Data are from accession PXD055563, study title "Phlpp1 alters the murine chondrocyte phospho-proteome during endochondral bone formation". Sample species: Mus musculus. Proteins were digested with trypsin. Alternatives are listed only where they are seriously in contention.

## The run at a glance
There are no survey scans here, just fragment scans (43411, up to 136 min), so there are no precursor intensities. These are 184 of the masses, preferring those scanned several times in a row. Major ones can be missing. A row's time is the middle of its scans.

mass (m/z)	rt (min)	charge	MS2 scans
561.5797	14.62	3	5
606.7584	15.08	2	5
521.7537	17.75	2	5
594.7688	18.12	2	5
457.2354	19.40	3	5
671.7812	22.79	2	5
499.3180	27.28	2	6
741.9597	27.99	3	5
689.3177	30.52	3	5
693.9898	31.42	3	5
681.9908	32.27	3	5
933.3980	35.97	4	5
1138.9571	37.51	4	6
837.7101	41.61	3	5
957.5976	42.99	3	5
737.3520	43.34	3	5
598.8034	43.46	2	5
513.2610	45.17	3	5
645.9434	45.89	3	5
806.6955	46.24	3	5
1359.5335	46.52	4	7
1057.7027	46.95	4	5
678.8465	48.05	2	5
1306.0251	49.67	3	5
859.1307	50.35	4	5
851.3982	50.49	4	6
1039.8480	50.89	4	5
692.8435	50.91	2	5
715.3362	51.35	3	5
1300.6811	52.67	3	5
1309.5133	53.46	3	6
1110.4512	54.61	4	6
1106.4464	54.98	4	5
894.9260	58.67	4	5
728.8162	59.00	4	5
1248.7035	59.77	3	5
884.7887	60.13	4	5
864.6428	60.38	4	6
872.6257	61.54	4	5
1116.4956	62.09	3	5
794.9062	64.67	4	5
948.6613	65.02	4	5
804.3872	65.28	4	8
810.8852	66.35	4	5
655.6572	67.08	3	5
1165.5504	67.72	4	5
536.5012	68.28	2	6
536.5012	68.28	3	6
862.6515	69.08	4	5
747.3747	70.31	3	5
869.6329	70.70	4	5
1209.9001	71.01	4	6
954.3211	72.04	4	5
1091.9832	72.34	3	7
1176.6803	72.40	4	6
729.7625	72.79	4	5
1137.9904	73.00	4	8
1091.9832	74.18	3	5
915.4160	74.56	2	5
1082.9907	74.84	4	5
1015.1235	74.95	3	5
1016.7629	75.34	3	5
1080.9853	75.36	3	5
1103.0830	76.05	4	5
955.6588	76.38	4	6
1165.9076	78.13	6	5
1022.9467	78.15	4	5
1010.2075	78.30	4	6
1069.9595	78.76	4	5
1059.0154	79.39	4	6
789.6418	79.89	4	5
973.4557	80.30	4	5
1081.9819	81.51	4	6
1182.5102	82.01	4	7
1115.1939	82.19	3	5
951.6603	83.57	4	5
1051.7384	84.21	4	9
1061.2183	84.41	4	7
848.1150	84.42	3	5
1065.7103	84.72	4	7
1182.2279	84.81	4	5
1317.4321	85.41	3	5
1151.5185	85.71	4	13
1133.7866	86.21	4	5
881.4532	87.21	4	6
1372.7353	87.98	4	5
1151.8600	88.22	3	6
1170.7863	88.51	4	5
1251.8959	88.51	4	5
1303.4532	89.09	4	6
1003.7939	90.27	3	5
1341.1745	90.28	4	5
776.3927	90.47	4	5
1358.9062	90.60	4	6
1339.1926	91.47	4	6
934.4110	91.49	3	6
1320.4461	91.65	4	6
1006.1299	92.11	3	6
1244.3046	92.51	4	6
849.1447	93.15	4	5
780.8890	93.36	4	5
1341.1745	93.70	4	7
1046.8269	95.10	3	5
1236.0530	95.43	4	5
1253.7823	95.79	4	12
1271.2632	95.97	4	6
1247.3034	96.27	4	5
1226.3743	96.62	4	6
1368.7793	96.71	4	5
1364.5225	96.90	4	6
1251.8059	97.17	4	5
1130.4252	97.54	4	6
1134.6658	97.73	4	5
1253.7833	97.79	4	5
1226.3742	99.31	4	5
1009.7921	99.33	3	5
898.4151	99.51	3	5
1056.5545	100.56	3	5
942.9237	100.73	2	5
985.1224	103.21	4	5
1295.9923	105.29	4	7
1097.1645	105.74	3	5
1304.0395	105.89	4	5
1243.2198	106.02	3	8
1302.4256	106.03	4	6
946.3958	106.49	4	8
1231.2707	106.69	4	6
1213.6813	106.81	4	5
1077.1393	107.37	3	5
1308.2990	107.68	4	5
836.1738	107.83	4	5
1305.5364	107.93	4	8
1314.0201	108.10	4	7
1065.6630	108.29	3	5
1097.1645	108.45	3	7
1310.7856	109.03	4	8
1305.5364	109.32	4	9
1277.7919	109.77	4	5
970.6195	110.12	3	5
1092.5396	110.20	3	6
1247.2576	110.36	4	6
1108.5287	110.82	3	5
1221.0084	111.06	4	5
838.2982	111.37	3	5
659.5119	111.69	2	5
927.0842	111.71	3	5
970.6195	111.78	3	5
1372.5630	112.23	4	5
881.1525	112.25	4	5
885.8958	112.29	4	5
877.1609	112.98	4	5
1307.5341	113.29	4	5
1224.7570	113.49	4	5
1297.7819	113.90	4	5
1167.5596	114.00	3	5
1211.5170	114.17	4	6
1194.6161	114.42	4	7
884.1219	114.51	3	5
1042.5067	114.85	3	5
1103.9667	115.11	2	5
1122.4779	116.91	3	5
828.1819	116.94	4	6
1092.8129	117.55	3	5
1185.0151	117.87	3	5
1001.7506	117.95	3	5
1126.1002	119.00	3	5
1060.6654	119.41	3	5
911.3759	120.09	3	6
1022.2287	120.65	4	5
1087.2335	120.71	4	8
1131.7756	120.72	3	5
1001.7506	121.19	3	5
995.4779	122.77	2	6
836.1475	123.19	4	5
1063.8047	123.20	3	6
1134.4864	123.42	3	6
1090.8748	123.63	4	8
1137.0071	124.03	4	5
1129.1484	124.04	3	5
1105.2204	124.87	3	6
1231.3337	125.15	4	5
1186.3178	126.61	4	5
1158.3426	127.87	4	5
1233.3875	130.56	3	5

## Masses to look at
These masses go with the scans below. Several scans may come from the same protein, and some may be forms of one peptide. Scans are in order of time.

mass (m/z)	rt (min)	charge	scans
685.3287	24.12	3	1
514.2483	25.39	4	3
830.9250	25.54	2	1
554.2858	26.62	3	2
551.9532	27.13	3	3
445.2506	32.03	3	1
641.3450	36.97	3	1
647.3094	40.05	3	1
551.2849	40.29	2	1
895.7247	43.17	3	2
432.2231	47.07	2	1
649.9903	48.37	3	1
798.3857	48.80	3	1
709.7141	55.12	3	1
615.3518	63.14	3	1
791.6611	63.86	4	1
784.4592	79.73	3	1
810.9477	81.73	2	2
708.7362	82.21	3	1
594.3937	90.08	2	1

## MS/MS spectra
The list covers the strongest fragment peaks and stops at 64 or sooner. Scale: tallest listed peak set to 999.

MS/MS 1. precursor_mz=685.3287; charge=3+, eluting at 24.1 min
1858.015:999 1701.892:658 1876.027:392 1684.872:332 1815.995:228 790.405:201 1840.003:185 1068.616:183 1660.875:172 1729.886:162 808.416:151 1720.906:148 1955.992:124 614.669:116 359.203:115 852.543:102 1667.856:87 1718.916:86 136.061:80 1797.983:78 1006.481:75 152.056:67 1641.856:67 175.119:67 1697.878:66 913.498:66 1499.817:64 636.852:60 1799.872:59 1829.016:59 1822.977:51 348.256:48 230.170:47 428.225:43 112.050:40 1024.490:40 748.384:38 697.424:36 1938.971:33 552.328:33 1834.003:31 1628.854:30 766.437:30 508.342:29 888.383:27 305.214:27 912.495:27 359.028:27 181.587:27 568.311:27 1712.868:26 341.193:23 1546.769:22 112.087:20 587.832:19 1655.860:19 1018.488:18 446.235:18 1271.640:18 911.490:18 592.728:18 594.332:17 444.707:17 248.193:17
Assignment: (tmtpro)-K(tmtpro)DTDHS(ph)RS(ph)PSR (confidence 55%) or (tmtpro)-K(tmtpro)DT(ph)DHSRS(ph)PSR (confidence 25%) or (tmtpro)-K(tmtpro)DT(ph)DHS(ph)RSPSR (confidence 5%)
Protein: Serine/arginine-rich splicing factor 4 (Srsf4, Q8VE97)
Annotated peaks (top candidate): 175.119 -> y(1), 359.203 -> y(3), 852.543 -> b(2), 1068.616 -> b(4), 341.193 -> y(3)-H2O, 428.225 -> y(4)-H3PO4, 888.383 -> y(7)-H3PO4, 594.332 -> b(5)-H2O²⁺, 112.087 -> R-NH3 immonium, 305.214 -> cleaved tag

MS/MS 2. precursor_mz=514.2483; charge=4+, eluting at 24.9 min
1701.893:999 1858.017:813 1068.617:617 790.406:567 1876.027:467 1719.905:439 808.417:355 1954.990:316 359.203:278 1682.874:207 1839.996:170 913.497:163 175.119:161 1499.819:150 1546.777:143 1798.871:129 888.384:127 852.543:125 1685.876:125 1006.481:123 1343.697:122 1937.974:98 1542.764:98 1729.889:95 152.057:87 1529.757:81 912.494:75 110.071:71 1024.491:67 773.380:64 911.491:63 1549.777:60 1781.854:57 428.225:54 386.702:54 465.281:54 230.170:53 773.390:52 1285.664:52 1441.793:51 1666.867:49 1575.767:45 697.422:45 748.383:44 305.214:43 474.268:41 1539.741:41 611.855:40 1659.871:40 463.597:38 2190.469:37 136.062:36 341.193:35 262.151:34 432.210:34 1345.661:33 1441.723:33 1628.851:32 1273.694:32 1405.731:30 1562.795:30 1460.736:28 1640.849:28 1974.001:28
Assignment: (tmtpro)-K(tmtpro)DTDHS(ph)RS(ph)PSR (confidence 80%) or (tmtpro)-K(tmtpro)DT(ph)DHSRS(ph)PSR (confidence 15%)
Protein: Serine/arginine-rich splicing factor 4 (Srsf4, Q8VE97)
Annotated peaks (top candidate): 175.119 -> y(1), 262.151 -> y(2), 359.203 -> y(3), 852.543 -> b(2), 1068.617 -> b(4), 341.193 -> y(3)-H2O, 428.225 -> y(4)-H3PO4, 888.384 -> y(7)-H3PO4, 110.071 -> H immonium, 305.214 -> cleaved tag

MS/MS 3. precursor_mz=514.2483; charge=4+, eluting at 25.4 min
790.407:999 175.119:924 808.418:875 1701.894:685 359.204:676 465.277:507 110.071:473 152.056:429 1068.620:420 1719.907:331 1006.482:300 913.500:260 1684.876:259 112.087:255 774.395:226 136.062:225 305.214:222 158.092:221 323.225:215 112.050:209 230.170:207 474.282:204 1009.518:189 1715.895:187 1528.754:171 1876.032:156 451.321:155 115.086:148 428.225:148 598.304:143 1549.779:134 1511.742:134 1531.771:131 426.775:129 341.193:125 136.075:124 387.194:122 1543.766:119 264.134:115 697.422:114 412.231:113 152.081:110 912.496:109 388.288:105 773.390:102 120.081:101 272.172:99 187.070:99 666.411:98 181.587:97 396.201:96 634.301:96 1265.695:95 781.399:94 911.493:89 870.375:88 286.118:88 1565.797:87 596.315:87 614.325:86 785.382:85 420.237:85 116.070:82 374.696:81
Assignment: (tmtpro)-K(tmtpro)DTDHS(ph)RS(ph)PSR (confidence 55%) or (tmtpro)-K(tmtpro)DT(ph)DHSRS(ph)PSR (confidence 40%)
Protein: Serine/arginine-rich splicing factor 4 (Srsf4, Q8VE97)
Annotated peaks (top candidate): 175.119 -> y(1), 359.204 -> y(3), 426.775 -> b(2)²⁺, 1068.620 -> b(4), 158.092 -> y(1)-NH3, 341.193 -> y(3)-H2O, 428.225 -> y(4)-H3PO4, 1511.742 -> b(7)-NH3, 110.071 -> H immonium, 112.087 -> R-NH3 immonium, 305.214 -> cleaved tag

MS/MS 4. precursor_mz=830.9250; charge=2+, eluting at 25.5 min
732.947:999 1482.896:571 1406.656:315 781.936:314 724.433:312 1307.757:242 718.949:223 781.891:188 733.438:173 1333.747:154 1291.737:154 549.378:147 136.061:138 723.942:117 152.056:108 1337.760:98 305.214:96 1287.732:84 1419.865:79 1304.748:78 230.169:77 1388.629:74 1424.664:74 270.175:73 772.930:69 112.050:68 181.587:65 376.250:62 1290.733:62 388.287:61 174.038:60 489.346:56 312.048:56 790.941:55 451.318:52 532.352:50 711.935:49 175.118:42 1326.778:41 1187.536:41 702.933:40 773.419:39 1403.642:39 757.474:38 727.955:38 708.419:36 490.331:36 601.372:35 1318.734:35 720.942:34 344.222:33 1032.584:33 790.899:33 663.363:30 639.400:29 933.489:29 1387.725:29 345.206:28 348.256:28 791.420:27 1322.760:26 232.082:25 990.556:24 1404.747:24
Assignment: (tmtpro)-ARS(ph)RS(ph)TSK(tmtpro) (confidence 80%) or (tmtpro)-ARS(ph)RSTS(ph)K(tmtpro) (confidence 5%)
Protein: Serine/arginine-rich splicing factor 4 (Srsf4, Q8VE97)
Annotated peaks (top candidate): 451.318 -> y(1), 639.400 -> y(3), 376.250 -> b(1), 532.352 -> b(2), 708.419 -> y(4)-H3PO4, 601.372 -> b(3)-H3PO4, 757.474 -> b(4)-H3PO4, 348.256 -> a(1), 781.936 -> p-H3PO4²⁺, 305.214 -> cleaved tag

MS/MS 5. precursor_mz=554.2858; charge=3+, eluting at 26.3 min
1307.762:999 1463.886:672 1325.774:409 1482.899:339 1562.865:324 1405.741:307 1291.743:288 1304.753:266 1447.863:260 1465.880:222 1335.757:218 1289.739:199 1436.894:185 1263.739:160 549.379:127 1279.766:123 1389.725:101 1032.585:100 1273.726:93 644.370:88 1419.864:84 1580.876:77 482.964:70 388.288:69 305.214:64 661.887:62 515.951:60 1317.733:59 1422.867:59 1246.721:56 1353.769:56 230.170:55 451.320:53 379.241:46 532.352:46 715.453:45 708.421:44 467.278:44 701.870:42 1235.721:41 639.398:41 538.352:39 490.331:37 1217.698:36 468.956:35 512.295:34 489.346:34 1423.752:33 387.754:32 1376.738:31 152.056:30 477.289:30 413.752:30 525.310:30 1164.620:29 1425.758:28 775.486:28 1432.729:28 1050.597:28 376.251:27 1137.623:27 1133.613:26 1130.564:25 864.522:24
Assignment: (tmtpro)-ARS(ph)RS(ph)TSK(tmtpro) (confidence 85%)
Protein: Serine/arginine-rich splicing factor 4 (Srsf4, Q8VE97)
Annotated peaks: 451.320 -> y(1), 538.352 -> y(2), 639.398 -> y(3), 376.251 -> b(1), 532.352 -> b(2), 708.421 -> y(4)-H3PO4, 864.522 -> y(5)-H3PO4, 379.241 -> b(4)-H3PO4²⁺, 305.214 -> cleaved tag

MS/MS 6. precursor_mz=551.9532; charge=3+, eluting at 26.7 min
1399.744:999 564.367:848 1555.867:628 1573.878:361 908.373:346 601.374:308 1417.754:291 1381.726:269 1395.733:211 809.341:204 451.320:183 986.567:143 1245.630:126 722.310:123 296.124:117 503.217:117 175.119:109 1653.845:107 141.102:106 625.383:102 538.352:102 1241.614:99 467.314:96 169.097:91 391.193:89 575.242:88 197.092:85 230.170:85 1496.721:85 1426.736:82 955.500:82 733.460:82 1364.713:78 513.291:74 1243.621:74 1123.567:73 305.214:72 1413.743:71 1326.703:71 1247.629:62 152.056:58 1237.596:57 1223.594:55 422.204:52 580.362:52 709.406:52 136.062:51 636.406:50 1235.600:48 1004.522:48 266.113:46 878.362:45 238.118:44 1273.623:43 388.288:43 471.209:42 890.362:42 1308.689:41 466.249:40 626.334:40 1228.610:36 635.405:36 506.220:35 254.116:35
Assignment: (tmtpro)-RGT(ph)GGSESSK(tmtpro) (confidence 60%) or (tmtpro)-RGTGGS(ph)ESSK(tmtpro) (confidence 30%)
Protein: SUN domain-containing protein 2 (Sun2, Q8BJS4)
Annotated peaks (top candidate): 451.320 -> y(1), 538.352 -> y(2), 625.383 -> y(3), 955.500 -> y(7), 601.374 -> b(3)-H3PO4, 466.249 -> b(7)-H3PO4²⁺, 1653.845 -> p, 305.214 -> cleaved tag

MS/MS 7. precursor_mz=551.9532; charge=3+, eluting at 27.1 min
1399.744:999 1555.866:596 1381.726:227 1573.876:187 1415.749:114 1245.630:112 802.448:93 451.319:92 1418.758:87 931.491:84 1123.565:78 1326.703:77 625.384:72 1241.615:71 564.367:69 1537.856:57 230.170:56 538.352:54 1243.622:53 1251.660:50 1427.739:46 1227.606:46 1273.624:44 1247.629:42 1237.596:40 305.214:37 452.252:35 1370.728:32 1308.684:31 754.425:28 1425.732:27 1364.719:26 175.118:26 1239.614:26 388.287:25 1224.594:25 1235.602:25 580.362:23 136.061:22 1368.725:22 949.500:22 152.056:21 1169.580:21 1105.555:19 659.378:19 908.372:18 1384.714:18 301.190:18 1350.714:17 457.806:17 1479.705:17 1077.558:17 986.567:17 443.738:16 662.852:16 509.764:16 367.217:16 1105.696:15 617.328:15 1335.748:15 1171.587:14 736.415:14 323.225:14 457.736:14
Assignment: (tmtpro)-RGTGGS(ph)ESSK(tmtpro) (confidence 80%) or (tmtpro)-RGT(ph)GGSESSK(tmtpro) (confidence 5%)
Protein: SUN domain-containing protein 2 (Sun2, Q8BJS4)
Annotated peaks (top candidate): 451.319 -> y(1), 538.352 -> y(2), 625.384 -> y(3), 754.425 -> y(4), 367.217 -> b(5)²⁺, 736.415 -> y(4)-H2O, 301.190 -> b(3)-H2O²⁺, 659.378 -> b(4)-NH3, 802.448 -> b(6)-H3PO4, 931.491 -> b(7)-H3PO4, 509.764 -> b(8)-H3PO4²⁺, 1105.555 -> b(9)-H3PO4, 305.214 -> cleaved tag

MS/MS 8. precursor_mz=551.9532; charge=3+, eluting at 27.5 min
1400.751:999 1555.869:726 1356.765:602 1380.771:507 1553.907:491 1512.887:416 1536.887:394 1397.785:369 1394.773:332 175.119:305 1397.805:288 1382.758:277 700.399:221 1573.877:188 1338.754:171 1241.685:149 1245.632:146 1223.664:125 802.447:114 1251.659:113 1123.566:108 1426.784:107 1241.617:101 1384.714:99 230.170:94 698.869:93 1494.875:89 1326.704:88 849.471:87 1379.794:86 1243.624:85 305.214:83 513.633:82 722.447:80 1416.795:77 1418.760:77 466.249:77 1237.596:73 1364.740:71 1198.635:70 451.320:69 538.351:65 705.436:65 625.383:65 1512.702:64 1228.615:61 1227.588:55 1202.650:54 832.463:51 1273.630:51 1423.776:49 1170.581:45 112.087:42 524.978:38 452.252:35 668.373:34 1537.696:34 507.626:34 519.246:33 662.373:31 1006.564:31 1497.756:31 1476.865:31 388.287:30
Assignment: (tmtpro)-RGTGGS(ph)ESSK(tmtpro) (confidence 70%) or (tmtpro)-RGT(ph)GGSESSK(tmtpro) (confidence 20%)
Protein: SUN domain-containing protein 2 (Sun2, Q8BJS4)
Annotated peaks (top candidate): 451.320 -> y(1), 538.351 -> y(2), 625.383 -> y(3), 802.447 -> b(6)-H3PO4, 466.249 -> b(7)-H3PO4²⁺, 112.087 -> R-NH3 immonium, 305.214 -> cleaved tag

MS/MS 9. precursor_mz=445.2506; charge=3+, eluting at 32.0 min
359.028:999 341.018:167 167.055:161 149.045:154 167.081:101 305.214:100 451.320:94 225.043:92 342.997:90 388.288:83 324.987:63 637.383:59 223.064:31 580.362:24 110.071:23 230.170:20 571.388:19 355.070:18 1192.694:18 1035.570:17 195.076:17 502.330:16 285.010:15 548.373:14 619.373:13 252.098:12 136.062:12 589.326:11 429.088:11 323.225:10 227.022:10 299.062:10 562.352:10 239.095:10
Assignment: no peptide assigned

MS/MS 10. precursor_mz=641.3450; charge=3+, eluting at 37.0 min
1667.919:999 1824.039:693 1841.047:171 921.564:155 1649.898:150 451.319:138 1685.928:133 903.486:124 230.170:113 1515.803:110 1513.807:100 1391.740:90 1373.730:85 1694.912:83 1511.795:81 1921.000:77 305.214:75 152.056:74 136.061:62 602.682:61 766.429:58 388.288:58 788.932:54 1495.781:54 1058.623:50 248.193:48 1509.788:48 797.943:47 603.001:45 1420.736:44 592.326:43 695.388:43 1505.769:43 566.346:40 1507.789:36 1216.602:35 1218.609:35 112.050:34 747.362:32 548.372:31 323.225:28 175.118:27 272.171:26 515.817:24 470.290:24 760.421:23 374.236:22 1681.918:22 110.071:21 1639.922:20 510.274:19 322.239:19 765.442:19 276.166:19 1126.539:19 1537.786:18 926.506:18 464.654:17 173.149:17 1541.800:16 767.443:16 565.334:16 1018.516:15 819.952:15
Assignment: (tmtpro)-S(ph)K(tmtpro)DHAEDK(tmtpro) (confidence 99%)
Protein: Serine/arginine-rich splicing factor 4 (Srsf4, Q8VE97)
Annotated peaks: 451.319 -> y(1), 566.346 -> y(2), 695.388 -> y(3), 766.429 -> y(4), 903.486 -> y(5), 1018.516 -> y(6), 510.274 -> b(3)²⁺, 921.564 -> b(3)-H3PO4, 1058.623 -> b(4)-H3PO4, 565.334 -> b(5)-H3PO4²⁺, 1373.730 -> b(7)-H3PO4, 110.071 -> H immonium, 305.214 -> cleaved tag

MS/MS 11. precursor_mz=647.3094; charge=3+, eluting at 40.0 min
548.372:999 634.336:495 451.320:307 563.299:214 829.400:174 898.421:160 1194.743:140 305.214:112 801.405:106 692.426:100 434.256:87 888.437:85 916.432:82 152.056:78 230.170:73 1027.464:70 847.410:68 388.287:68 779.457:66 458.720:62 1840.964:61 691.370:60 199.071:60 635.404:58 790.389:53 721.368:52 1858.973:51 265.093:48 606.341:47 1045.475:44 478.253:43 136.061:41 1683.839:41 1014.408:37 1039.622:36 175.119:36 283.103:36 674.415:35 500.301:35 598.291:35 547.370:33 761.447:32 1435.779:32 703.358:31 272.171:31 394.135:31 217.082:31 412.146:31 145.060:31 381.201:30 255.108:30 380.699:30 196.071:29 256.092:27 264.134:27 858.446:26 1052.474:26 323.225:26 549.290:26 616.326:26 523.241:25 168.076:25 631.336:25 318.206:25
Assignment: (tmtpro)-EEASS(ph)GSESGSPK(tmtpro) (confidence 85%) or (tmtpro)-EEASSGS(ph)ESGSPK(tmtpro) (confidence 15%)
Protein: Chromodomain-helicase-DNA-binding protein 2 (Chd2, E9PZM4)
Annotated peaks (top candidate): 451.320 -> y(1), 548.372 -> y(2), 635.404 -> y(3), 318.206 -> y(3)²⁺, 692.426 -> y(4), 779.457 -> y(5), 434.256 -> b(1), 563.299 -> b(2), 634.336 -> b(3), 721.368 -> b(4), 674.415 -> y(4)-H2O, 761.447 -> y(5)-H2O, 616.326 -> b(3)-H2O, 703.358 -> b(4)-H2O, 790.389 -> b(5)-H3PO4, 847.410 -> b(6)-H3PO4, 1014.408 -> b(7)-H2O, 606.341 -> a(3), 145.060 -> internal GS, 199.071 -> internal SE-H2O, 217.082 -> internal SE, 305.214 -> cleaved tag

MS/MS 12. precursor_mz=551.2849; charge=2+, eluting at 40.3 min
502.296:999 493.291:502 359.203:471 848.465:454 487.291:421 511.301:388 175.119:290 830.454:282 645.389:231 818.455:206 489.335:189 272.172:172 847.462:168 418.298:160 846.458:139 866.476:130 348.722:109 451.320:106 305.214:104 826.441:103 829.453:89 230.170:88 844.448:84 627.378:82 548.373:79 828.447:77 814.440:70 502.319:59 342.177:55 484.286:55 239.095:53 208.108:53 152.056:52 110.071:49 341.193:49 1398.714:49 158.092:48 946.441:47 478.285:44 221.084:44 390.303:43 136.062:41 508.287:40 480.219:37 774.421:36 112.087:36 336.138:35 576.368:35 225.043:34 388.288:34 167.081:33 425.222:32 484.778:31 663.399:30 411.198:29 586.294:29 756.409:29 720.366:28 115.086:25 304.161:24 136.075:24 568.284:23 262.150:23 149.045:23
Assignment: (tmtpro)-LASS(ph)PSR (confidence 80%)
Protein: Uncharacterized protein C19orf44 homolog (Q922C1), if the peptide is right
Annotated peaks: 175.119 -> y(1), 262.150 -> y(2), 359.203 -> y(3), 418.298 -> b(1), 489.335 -> b(2), 576.368 -> b(3), 158.092 -> y(1)-NH3, 341.193 -> y(3)-H2O, 342.177 -> y(3)-NH3, 586.294 -> y(6)-H3PO4, 645.389 -> b(4)-H3PO4, 390.303 -> a(1), 548.373 -> a(3), 502.296 -> p-H3PO4²⁺, 112.087 -> R-NH3 immonium, 305.214 -> cleaved tag

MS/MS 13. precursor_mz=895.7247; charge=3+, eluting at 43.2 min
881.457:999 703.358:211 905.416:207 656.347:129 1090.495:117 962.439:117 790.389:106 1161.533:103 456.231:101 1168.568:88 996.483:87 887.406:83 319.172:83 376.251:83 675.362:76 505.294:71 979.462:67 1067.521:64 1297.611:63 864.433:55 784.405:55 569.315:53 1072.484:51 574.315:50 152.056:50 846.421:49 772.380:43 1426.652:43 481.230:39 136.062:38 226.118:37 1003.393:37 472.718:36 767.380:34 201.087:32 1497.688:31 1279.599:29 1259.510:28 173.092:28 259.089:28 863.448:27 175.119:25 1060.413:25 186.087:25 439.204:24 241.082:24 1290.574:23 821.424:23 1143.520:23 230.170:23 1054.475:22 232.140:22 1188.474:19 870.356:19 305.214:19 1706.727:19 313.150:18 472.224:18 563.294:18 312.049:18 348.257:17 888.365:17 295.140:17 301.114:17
Assignment: (tmtpro)-AES(ph)ESDGQAEETADPQSLHSGR (confidence 98%)
Protein: Eukaryotic translation initiation factor 4 gamma 3 (Eif4g3, Q80XI3)
Annotated peaks: 175.119 -> y(1), 232.140 -> y(2), 319.172 -> y(3), 456.231 -> y(4), 569.315 -> y(5), 656.347 -> y(6), 784.405 -> y(7), 881.457 -> y(8), 996.483 -> y(9), 1067.521 -> y(10), 1168.568 -> y(11), 1297.611 -> y(12), 1426.652 -> y(13), 1497.688 -> y(14), 376.251 -> b(1), 505.294 -> b(2), 888.365 -> b(5), 1003.393 -> b(6), 1060.413 -> b(7), 1188.474 -> b(8), 1259.510 -> b(9), 439.204 -> y(4)-NH3, 767.380 -> y(7)-NH3, 863.448 -> y(8)-H2O, 864.433 -> y(8)-NH3, 979.462 -> y(9)-NH3, 1279.599 -> y(12)-H2O, 574.315 -> b(3)-H3PO4, 703.358 -> b(4)-H3PO4, 790.389 -> b(5)-H3PO4, 870.356 -> b(5)-H2O, 905.416 -> b(6)-H3PO4, 962.439 -> b(7)-H3PO4, 1090.495 -> b(8)-H3PO4, 1161.533 -> b(9)-H3PO4, 1290.574 -> b(10)-H3PO4, 1706.727 -> b(14)-H3PO4, 348.257 -> a(1), 173.092 -> internal TA, 186.087 -> internal GQ, 201.087 -> internal AE, 226.118 -> internal PQ, 295.140 -> internal PQS-H2O, 301.114 -> internal DGQ, 313.150 -> internal PQS, 563.294 -> internal PQSLH, 305.214 -> cleaved tag

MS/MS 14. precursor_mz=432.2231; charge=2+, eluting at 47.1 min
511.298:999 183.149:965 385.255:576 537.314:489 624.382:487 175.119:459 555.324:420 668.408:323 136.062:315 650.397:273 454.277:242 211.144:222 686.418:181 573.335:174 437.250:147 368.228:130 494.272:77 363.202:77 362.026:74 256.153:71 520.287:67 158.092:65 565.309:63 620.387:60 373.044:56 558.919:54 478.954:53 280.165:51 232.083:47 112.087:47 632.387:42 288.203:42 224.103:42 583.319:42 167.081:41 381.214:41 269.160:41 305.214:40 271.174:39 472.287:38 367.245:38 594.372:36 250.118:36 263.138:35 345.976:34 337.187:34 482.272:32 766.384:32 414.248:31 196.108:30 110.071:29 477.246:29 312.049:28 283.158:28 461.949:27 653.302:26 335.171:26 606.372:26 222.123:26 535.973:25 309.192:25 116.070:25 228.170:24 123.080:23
Assignment: (ac)-VAS(ph)VPLR (confidence 75%)
Protein: Transmembrane protein 223 (Tmem223, Q9CQE2), if the peptide is right
Annotated peaks: 175.119 -> y(1), 288.203 -> y(2), 385.255 -> y(3), 158.092 -> y(1)-NH3, 271.174 -> y(2)-NH3, 367.245 -> y(3)-H2O, 368.228 -> y(3)-NH3, 624.382 -> y(6)-H3PO4, 381.214 -> b(4)-H3PO4, 112.087 -> R-NH3 immonium

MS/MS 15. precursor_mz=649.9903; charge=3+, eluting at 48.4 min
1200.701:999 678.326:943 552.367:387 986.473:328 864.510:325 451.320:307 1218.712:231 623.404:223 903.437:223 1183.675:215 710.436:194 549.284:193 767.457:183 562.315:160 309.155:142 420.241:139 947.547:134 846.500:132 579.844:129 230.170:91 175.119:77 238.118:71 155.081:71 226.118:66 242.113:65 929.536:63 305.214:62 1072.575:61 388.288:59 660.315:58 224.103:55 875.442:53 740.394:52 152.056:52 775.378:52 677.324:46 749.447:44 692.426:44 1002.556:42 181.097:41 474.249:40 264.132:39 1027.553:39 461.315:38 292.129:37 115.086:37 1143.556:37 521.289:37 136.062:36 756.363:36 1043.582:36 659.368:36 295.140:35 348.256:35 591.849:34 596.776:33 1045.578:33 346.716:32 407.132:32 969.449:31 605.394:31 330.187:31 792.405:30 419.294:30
Assignment: (tmtpro)-DEEPQT(ph)PGSATK(tmtpro) (confidence 99%)
Protein: Oxysterol-binding protein-related protein 5 (Osbpl5, Q9ER64)
Annotated peaks: 451.320 -> y(1), 552.367 -> y(2), 623.404 -> y(3), 710.436 -> y(4), 767.457 -> y(5), 864.510 -> y(6), 420.241 -> b(1), 549.284 -> b(2), 678.326 -> b(3), 775.378 -> b(4), 903.437 -> b(5), 605.394 -> y(3)-H2O, 692.426 -> y(4)-H2O, 346.716 -> y(4)-H2O²⁺, 749.447 -> y(5)-H2O, 846.500 -> y(6)-H2O, 947.547 -> y(7)-H3PO4, 660.315 -> b(3)-H2O, 986.473 -> b(6)-H3PO4, 521.289 -> a(2), 875.442 -> a(5), 155.081 -> internal PG, 224.103 -> internal PGS-H2O, 226.118 -> internal PQ, 242.113 -> internal PGS, 407.132 -> internal PQT(ph), 305.214 -> cleaved tag

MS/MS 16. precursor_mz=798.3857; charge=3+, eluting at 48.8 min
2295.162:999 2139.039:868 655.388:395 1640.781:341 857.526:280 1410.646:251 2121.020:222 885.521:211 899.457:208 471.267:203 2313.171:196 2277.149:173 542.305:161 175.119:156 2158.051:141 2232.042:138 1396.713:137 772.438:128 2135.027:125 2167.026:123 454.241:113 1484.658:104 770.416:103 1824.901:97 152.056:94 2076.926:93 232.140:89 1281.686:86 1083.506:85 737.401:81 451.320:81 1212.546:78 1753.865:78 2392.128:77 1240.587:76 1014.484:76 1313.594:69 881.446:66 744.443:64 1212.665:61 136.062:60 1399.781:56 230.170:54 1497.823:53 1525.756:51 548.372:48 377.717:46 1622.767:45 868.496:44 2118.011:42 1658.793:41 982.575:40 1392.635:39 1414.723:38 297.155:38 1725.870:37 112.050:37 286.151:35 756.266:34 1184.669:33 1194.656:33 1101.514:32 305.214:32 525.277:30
Assignment: (tmtpro)-RHSSLPTES(ph)DEDIAPAQR (confidence 95%)
Protein: AP-3 complex subunit delta-1 (Ap3d1, O54774)
Annotated peaks: 175.119 -> y(1), 471.267 -> y(4), 542.305 -> y(5), 655.388 -> y(6), 770.416 -> y(7), 899.457 -> y(8), 1014.484 -> y(9), 772.438 -> b(4), 885.521 -> b(5), 982.575 -> b(6), 1212.665 -> b(8), 286.151 -> y(2)-NH3, 454.241 -> y(4)-NH3, 525.277 -> y(5)-NH3, 881.446 -> y(8)-H2O, 1083.506 -> y(10)-H3PO4, 1212.546 -> y(11)-H3PO4, 1313.594 -> y(12)-H3PO4, 1410.646 -> y(13)-H3PO4, 377.717 -> b(4)-H2O²⁺, 868.496 -> b(5)-NH3, 1194.656 -> b(8)-H2O, 1281.686 -> b(9)-H3PO4, 1396.713 -> b(10)-H3PO4, 1525.756 -> b(11)-H3PO4, 1640.781 -> b(12)-H3PO4, 1753.865 -> b(13)-H3PO4, 1824.901 -> b(14)-H3PO4, 1101.514 -> b(17)-NH3²⁺, 744.443 -> a(4), 857.526 -> a(5), 1184.669 -> a(8), 297.155 -> internal PAQ, 305.214 -> cleaved tag

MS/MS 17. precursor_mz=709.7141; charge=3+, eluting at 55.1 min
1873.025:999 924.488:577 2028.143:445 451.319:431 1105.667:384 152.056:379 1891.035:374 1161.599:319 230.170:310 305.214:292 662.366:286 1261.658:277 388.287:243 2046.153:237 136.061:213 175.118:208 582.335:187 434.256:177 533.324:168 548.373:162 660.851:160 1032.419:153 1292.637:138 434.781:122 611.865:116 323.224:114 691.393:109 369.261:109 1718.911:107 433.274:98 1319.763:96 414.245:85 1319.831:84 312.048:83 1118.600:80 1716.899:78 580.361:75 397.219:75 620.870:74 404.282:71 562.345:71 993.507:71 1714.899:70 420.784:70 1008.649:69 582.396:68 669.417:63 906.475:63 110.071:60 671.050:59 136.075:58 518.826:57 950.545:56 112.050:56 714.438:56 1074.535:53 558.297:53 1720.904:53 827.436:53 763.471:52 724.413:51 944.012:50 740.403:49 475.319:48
Assignment: (tmtpro)-K(tmtpro)MPAS(ph)PSGTPAPAAR (confidence 99%)
Protein: Nephrocystin-4 (Nphp4, P59240)
Annotated peaks: 175.118 -> y(1), 414.245 -> y(4), 582.335 -> y(6), 740.403 -> y(8), 827.436 -> y(9), 924.488 -> y(10), 369.261 -> b(1)²⁺, 434.781 -> b(2)²⁺, 518.826 -> b(4)²⁺, 397.219 -> y(4)-NH3, 906.475 -> y(10)-H2O, 993.507 -> y(11)-H3PO4, 1161.599 -> y(13)-H3PO4, 1292.637 -> y(14)-H3PO4, 1105.667 -> b(5)-H3PO4, 724.413 -> b(9)-H3PO4²⁺, 305.214 -> cleaved tag

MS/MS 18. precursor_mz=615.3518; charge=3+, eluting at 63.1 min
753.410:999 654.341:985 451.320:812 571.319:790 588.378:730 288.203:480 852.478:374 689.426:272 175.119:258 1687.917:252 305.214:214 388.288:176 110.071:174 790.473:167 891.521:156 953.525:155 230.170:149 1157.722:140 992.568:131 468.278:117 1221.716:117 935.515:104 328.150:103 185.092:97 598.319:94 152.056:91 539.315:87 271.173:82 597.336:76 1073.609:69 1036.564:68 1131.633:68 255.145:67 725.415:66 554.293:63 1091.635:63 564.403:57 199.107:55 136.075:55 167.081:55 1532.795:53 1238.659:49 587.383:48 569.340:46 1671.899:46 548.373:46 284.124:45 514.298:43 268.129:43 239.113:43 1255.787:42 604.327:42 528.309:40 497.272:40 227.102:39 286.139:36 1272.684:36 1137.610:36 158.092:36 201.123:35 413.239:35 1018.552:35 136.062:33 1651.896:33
Assignment: (tmtpro)-YADVVTTTTHK(tmtpro) (confidence 99%)
Protein: Serine hydroxymethyltransferase, mitochondrial (Shmt2, Q9CZN7)
Annotated peaks: 451.320 -> y(1), 588.378 -> y(2), 689.426 -> y(3), 790.473 -> y(4), 891.521 -> y(5), 992.568 -> y(6), 1091.635 -> y(7), 468.278 -> b(1), 539.315 -> b(2), 654.341 -> b(3), 753.410 -> b(4), 852.478 -> b(5), 953.525 -> b(6), 935.515 -> b(6)-H2O, 1036.564 -> b(7)-H2O, 1137.610 -> b(8)-H2O, 1238.659 -> b(9)-H2O, 725.415 -> a(4), 201.123 -> internal VT, 239.113 -> internal TH, 286.139 -> internal ADV, 110.071 -> H immonium, 136.075 -> Y immonium, 305.214 -> cleaved tag

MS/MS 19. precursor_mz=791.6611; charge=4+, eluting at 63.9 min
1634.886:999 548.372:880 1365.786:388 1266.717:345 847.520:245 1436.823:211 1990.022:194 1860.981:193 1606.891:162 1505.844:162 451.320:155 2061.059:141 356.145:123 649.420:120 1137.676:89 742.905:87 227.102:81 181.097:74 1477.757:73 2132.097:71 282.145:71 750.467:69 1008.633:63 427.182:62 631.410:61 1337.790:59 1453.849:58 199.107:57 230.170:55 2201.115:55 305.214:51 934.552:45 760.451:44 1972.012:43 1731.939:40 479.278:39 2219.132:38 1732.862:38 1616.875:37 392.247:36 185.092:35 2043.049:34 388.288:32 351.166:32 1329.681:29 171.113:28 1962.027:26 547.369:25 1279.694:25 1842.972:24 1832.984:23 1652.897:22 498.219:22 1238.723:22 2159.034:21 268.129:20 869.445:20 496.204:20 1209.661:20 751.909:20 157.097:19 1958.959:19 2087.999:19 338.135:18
Assignment: (tmtpro)-SSPK(tmtpro)EEVAS(ph)EPEEAASPTTPK(tmtpro) (confidence 99%)
Protein: Nucleolar protein 56 (Nop56, Q9D6Z1)
Annotated peaks: 451.320 -> y(1), 548.372 -> y(2), 649.420 -> y(3), 750.467 -> y(4), 847.520 -> y(5), 934.552 -> y(6), 392.247 -> b(1), 479.278 -> b(2), 1008.633 -> b(4), 1137.676 -> b(5), 1266.717 -> b(6), 1365.786 -> b(7), 1436.823 -> b(8), 1732.862 -> b(10), 1958.959 -> b(12), 2087.999 -> b(13), 2159.034 -> b(14), 631.410 -> y(3)-H2O, 1505.844 -> b(9)-H3PO4, 1634.886 -> b(10)-H3PO4, 1731.939 -> b(11)-H3PO4, 1860.981 -> b(12)-H3PO4, 1990.022 -> b(13)-H3PO4, 2061.059 -> b(14)-H3PO4, 2132.097 -> b(15)-H3PO4, 2219.132 -> b(16)-H3PO4, 1238.723 -> a(6), 1337.790 -> a(7), 157.097 -> internal SP-CO, 171.113 -> internal VA, 181.097 -> internal PT-H2O, 185.092 -> internal SP, 199.107 -> internal PT, 227.102 -> internal EP, 338.135 -> internal EPE-H2O, 356.145 -> internal EPE, 427.182 -> internal PEEA, 498.219 -> internal PEEAA, 305.214 -> cleaved tag

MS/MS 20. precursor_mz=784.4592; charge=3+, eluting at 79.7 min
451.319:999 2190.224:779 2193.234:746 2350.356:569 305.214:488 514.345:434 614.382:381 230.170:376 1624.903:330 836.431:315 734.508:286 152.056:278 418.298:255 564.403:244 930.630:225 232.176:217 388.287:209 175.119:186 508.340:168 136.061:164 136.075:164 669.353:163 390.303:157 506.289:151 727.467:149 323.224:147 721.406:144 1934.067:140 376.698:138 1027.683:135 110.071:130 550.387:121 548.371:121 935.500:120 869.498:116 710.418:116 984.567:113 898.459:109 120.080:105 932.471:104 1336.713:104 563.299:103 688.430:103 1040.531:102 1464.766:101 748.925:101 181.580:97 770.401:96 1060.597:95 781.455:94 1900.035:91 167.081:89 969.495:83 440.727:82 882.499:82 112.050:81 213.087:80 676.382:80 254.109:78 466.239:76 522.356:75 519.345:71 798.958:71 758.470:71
Assignment: (tmtpro)-LTSDDVK(tmtpro)EQIYK(tmtpro) (confidence 99%)
Protein: Small ribosomal subunit protein uS15 (Rps13, P62301)
Annotated peaks: 451.319 -> y(1), 614.382 -> y(2), 727.467 -> y(3), 984.567 -> y(5), 758.470 -> y(7)²⁺, 1934.067 -> y(11), 418.298 -> b(1), 519.345 -> b(2), 721.406 -> b(4), 836.431 -> b(5), 935.500 -> b(6), 748.925 -> b(8)²⁺, 1624.903 -> b(9), 869.498 -> b(10)²⁺, 390.303 -> a(1), 136.075 -> Y immonium, 305.214 -> cleaved tag

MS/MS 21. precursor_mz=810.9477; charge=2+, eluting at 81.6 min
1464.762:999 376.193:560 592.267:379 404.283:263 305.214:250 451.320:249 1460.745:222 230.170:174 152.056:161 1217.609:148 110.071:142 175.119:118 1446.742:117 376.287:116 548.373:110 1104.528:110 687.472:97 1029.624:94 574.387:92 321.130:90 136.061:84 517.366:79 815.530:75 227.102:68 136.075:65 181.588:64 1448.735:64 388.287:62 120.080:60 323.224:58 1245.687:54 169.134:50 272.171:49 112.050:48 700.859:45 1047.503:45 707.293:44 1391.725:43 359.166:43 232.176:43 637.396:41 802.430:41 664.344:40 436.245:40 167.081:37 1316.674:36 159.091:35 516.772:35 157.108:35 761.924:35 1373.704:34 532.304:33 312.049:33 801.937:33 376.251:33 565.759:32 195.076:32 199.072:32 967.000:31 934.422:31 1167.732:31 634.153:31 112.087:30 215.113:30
Assignment: (tmtpro)-VLGIQVDTDGSGR (confidence 99%)
Protein: DNA replication licensing factor MCM5 (Mcm5, P49718)
Annotated peaks: 175.119 -> y(1), 376.193 -> y(4), 592.267 -> y(6), 707.293 -> y(7), 934.422 -> y(9), 1047.503 -> y(10), 1104.528 -> y(11), 1217.609 -> y(12), 404.283 -> b(1), 517.366 -> b(2), 574.387 -> b(3), 687.472 -> b(4), 815.530 -> b(5), 1029.624 -> b(7), 1245.687 -> b(9), 157.108 -> y(1)-H2O, 215.113 -> y(2)-NH3, 359.166 -> y(4)-NH3, 376.287 -> a(1), 801.937 -> p-H2O²⁺, 802.430 -> p-NH3²⁺, 112.087 -> R-NH3 immonium, 305.214 -> cleaved tag

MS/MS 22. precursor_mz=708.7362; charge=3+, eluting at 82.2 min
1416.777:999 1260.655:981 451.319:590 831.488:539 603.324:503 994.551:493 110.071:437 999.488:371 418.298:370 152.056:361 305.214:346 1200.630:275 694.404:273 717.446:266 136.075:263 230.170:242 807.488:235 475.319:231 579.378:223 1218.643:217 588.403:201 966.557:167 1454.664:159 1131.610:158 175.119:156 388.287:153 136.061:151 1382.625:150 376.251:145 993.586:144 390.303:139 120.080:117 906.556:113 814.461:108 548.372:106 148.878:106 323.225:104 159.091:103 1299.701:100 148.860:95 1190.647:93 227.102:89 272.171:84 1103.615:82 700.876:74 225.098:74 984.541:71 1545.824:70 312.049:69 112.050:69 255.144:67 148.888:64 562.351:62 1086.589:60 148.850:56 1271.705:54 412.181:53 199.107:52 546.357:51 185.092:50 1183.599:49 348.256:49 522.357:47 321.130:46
Assignment: (tmtpro)-AVLENYHSVLDQK(tmtpro) (confidence 99%)
Protein: Beta-glucuronidase (Gusb, P12265)
Annotated peaks: 451.319 -> y(1), 579.378 -> y(2), 694.404 -> y(3), 807.488 -> y(4), 906.556 -> y(5), 993.586 -> y(6), 376.251 -> b(1), 475.319 -> b(2), 588.403 -> b(3), 717.446 -> b(4), 831.488 -> b(5), 994.551 -> b(6), 1131.610 -> b(7), 1218.643 -> b(8), 1545.824 -> b(11), 562.351 -> y(2)-NH3, 814.461 -> b(5)-NH3, 1200.630 -> b(8)-H2O, 1299.701 -> b(9)-H2O, 348.256 -> a(1), 966.557 -> a(6), 1103.615 -> a(7), 1190.647 -> a(8), 225.098 -> internal HS, 110.071 -> H immonium, 136.075 -> Y immonium, 305.214 -> cleaved tag

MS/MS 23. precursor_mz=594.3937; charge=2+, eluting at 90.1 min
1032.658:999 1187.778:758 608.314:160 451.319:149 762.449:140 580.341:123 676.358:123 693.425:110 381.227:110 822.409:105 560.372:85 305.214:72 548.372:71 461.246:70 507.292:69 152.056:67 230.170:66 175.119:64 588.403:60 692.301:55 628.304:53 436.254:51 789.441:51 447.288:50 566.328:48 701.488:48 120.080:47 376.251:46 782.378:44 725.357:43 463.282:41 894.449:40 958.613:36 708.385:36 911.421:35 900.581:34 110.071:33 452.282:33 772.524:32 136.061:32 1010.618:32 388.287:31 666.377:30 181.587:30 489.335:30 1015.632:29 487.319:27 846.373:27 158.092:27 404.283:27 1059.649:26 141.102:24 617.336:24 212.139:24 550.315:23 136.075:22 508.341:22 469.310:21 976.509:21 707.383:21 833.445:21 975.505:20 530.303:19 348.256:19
Assignment: (tmtpro)-ALVLAQIR (confidence 90%)
Protein: Elongator complex protein 1 (Elp1, Q7TT37)
Annotated peaks: 175.119 -> y(1), 376.251 -> b(1), 489.335 -> b(2), 588.403 -> b(3), 701.488 -> b(4), 772.524 -> b(5), 900.581 -> b(6), 158.092 -> y(1)-NH3, 348.256 -> a(1), 1187.778 -> p, 305.214 -> cleaved tag

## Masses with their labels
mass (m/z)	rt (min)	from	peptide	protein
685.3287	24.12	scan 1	(tmtpro)-K(tmtpro)DTDHS(ph)RS(ph)PSR (site uncertain)	Srsf4
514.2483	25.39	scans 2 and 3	(tmtpro)-K(tmtpro)DTDHS(ph)RS(ph)PSR (site uncertain)	Srsf4
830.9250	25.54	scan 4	(tmtpro)-ARS(ph)RS(ph)TSK(tmtpro) (site uncertain)	Srsf4
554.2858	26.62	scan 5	(tmtpro)-ARS(ph)RS(ph)TSK(tmtpro)	Srsf4
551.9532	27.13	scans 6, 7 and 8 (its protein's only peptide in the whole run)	(tmtpro)-RGTGGS(ph)ESSK(tmtpro) (site uncertain)	Sun2 (rests on one peptide)
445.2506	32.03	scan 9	unknown	-
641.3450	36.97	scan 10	(tmtpro)-S(ph)K(tmtpro)DHAEDK(tmtpro)	Srsf4
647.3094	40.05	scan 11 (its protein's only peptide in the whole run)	(tmtpro)-EEASS(ph)GSESGSPK(tmtpro) (site uncertain)	Chd2 (rests on one peptide)
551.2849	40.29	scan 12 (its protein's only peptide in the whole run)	(tmtpro)-LASS(ph)PSR (uncertain)	Uncharacterized protein C19orf44 homolog (Q922C1), if the peptide is right (rests on one peptide)
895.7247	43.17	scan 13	(tmtpro)-AES(ph)ESDGQAEETADPQSLHSGR	Eif4g3
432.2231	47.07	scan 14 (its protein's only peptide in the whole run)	(ac)-VAS(ph)VPLR (uncertain)	Tmem223, if the peptide is right (rests on one peptide)
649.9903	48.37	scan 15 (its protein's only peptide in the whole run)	(tmtpro)-DEEPQT(ph)PGSATK(tmtpro)	Osbpl5 (rests on one peptide)
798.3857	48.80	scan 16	(tmtpro)-RHSSLPTES(ph)DEDIAPAQR	Ap3d1
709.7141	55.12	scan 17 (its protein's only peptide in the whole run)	(tmtpro)-K(tmtpro)MPAS(ph)PSGTPAPAAR	Nphp4 (rests on one peptide)
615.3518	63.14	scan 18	(tmtpro)-YADVVTTTTHK(tmtpro)	Shmt2
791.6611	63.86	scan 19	(tmtpro)-SSPK(tmtpro)EEVAS(ph)EPEEAASPTTPK(tmtpro)	Nop56
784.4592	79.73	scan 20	(tmtpro)-LTSDDVK(tmtpro)EQIYK(tmtpro)	Rps13
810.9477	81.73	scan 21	(tmtpro)-VLGIQVDTDGSGR	Mcm5
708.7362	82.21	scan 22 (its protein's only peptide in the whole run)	(tmtpro)-AVLENYHSVLDQK(tmtpro)	Gusb (rests on one peptide)
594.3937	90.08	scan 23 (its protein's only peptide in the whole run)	(tmtpro)-ALVLAQIR	Elp1 (rests on one peptide)

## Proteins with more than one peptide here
- Scans 1, 2, 3, 4, 5 and 10: 3 peptides of Serine/arginine-rich splicing factor 4 (Srsf4, Q8VE97). These scans cover residues 270-277, 394-404 and 437-444 of its 489 residues.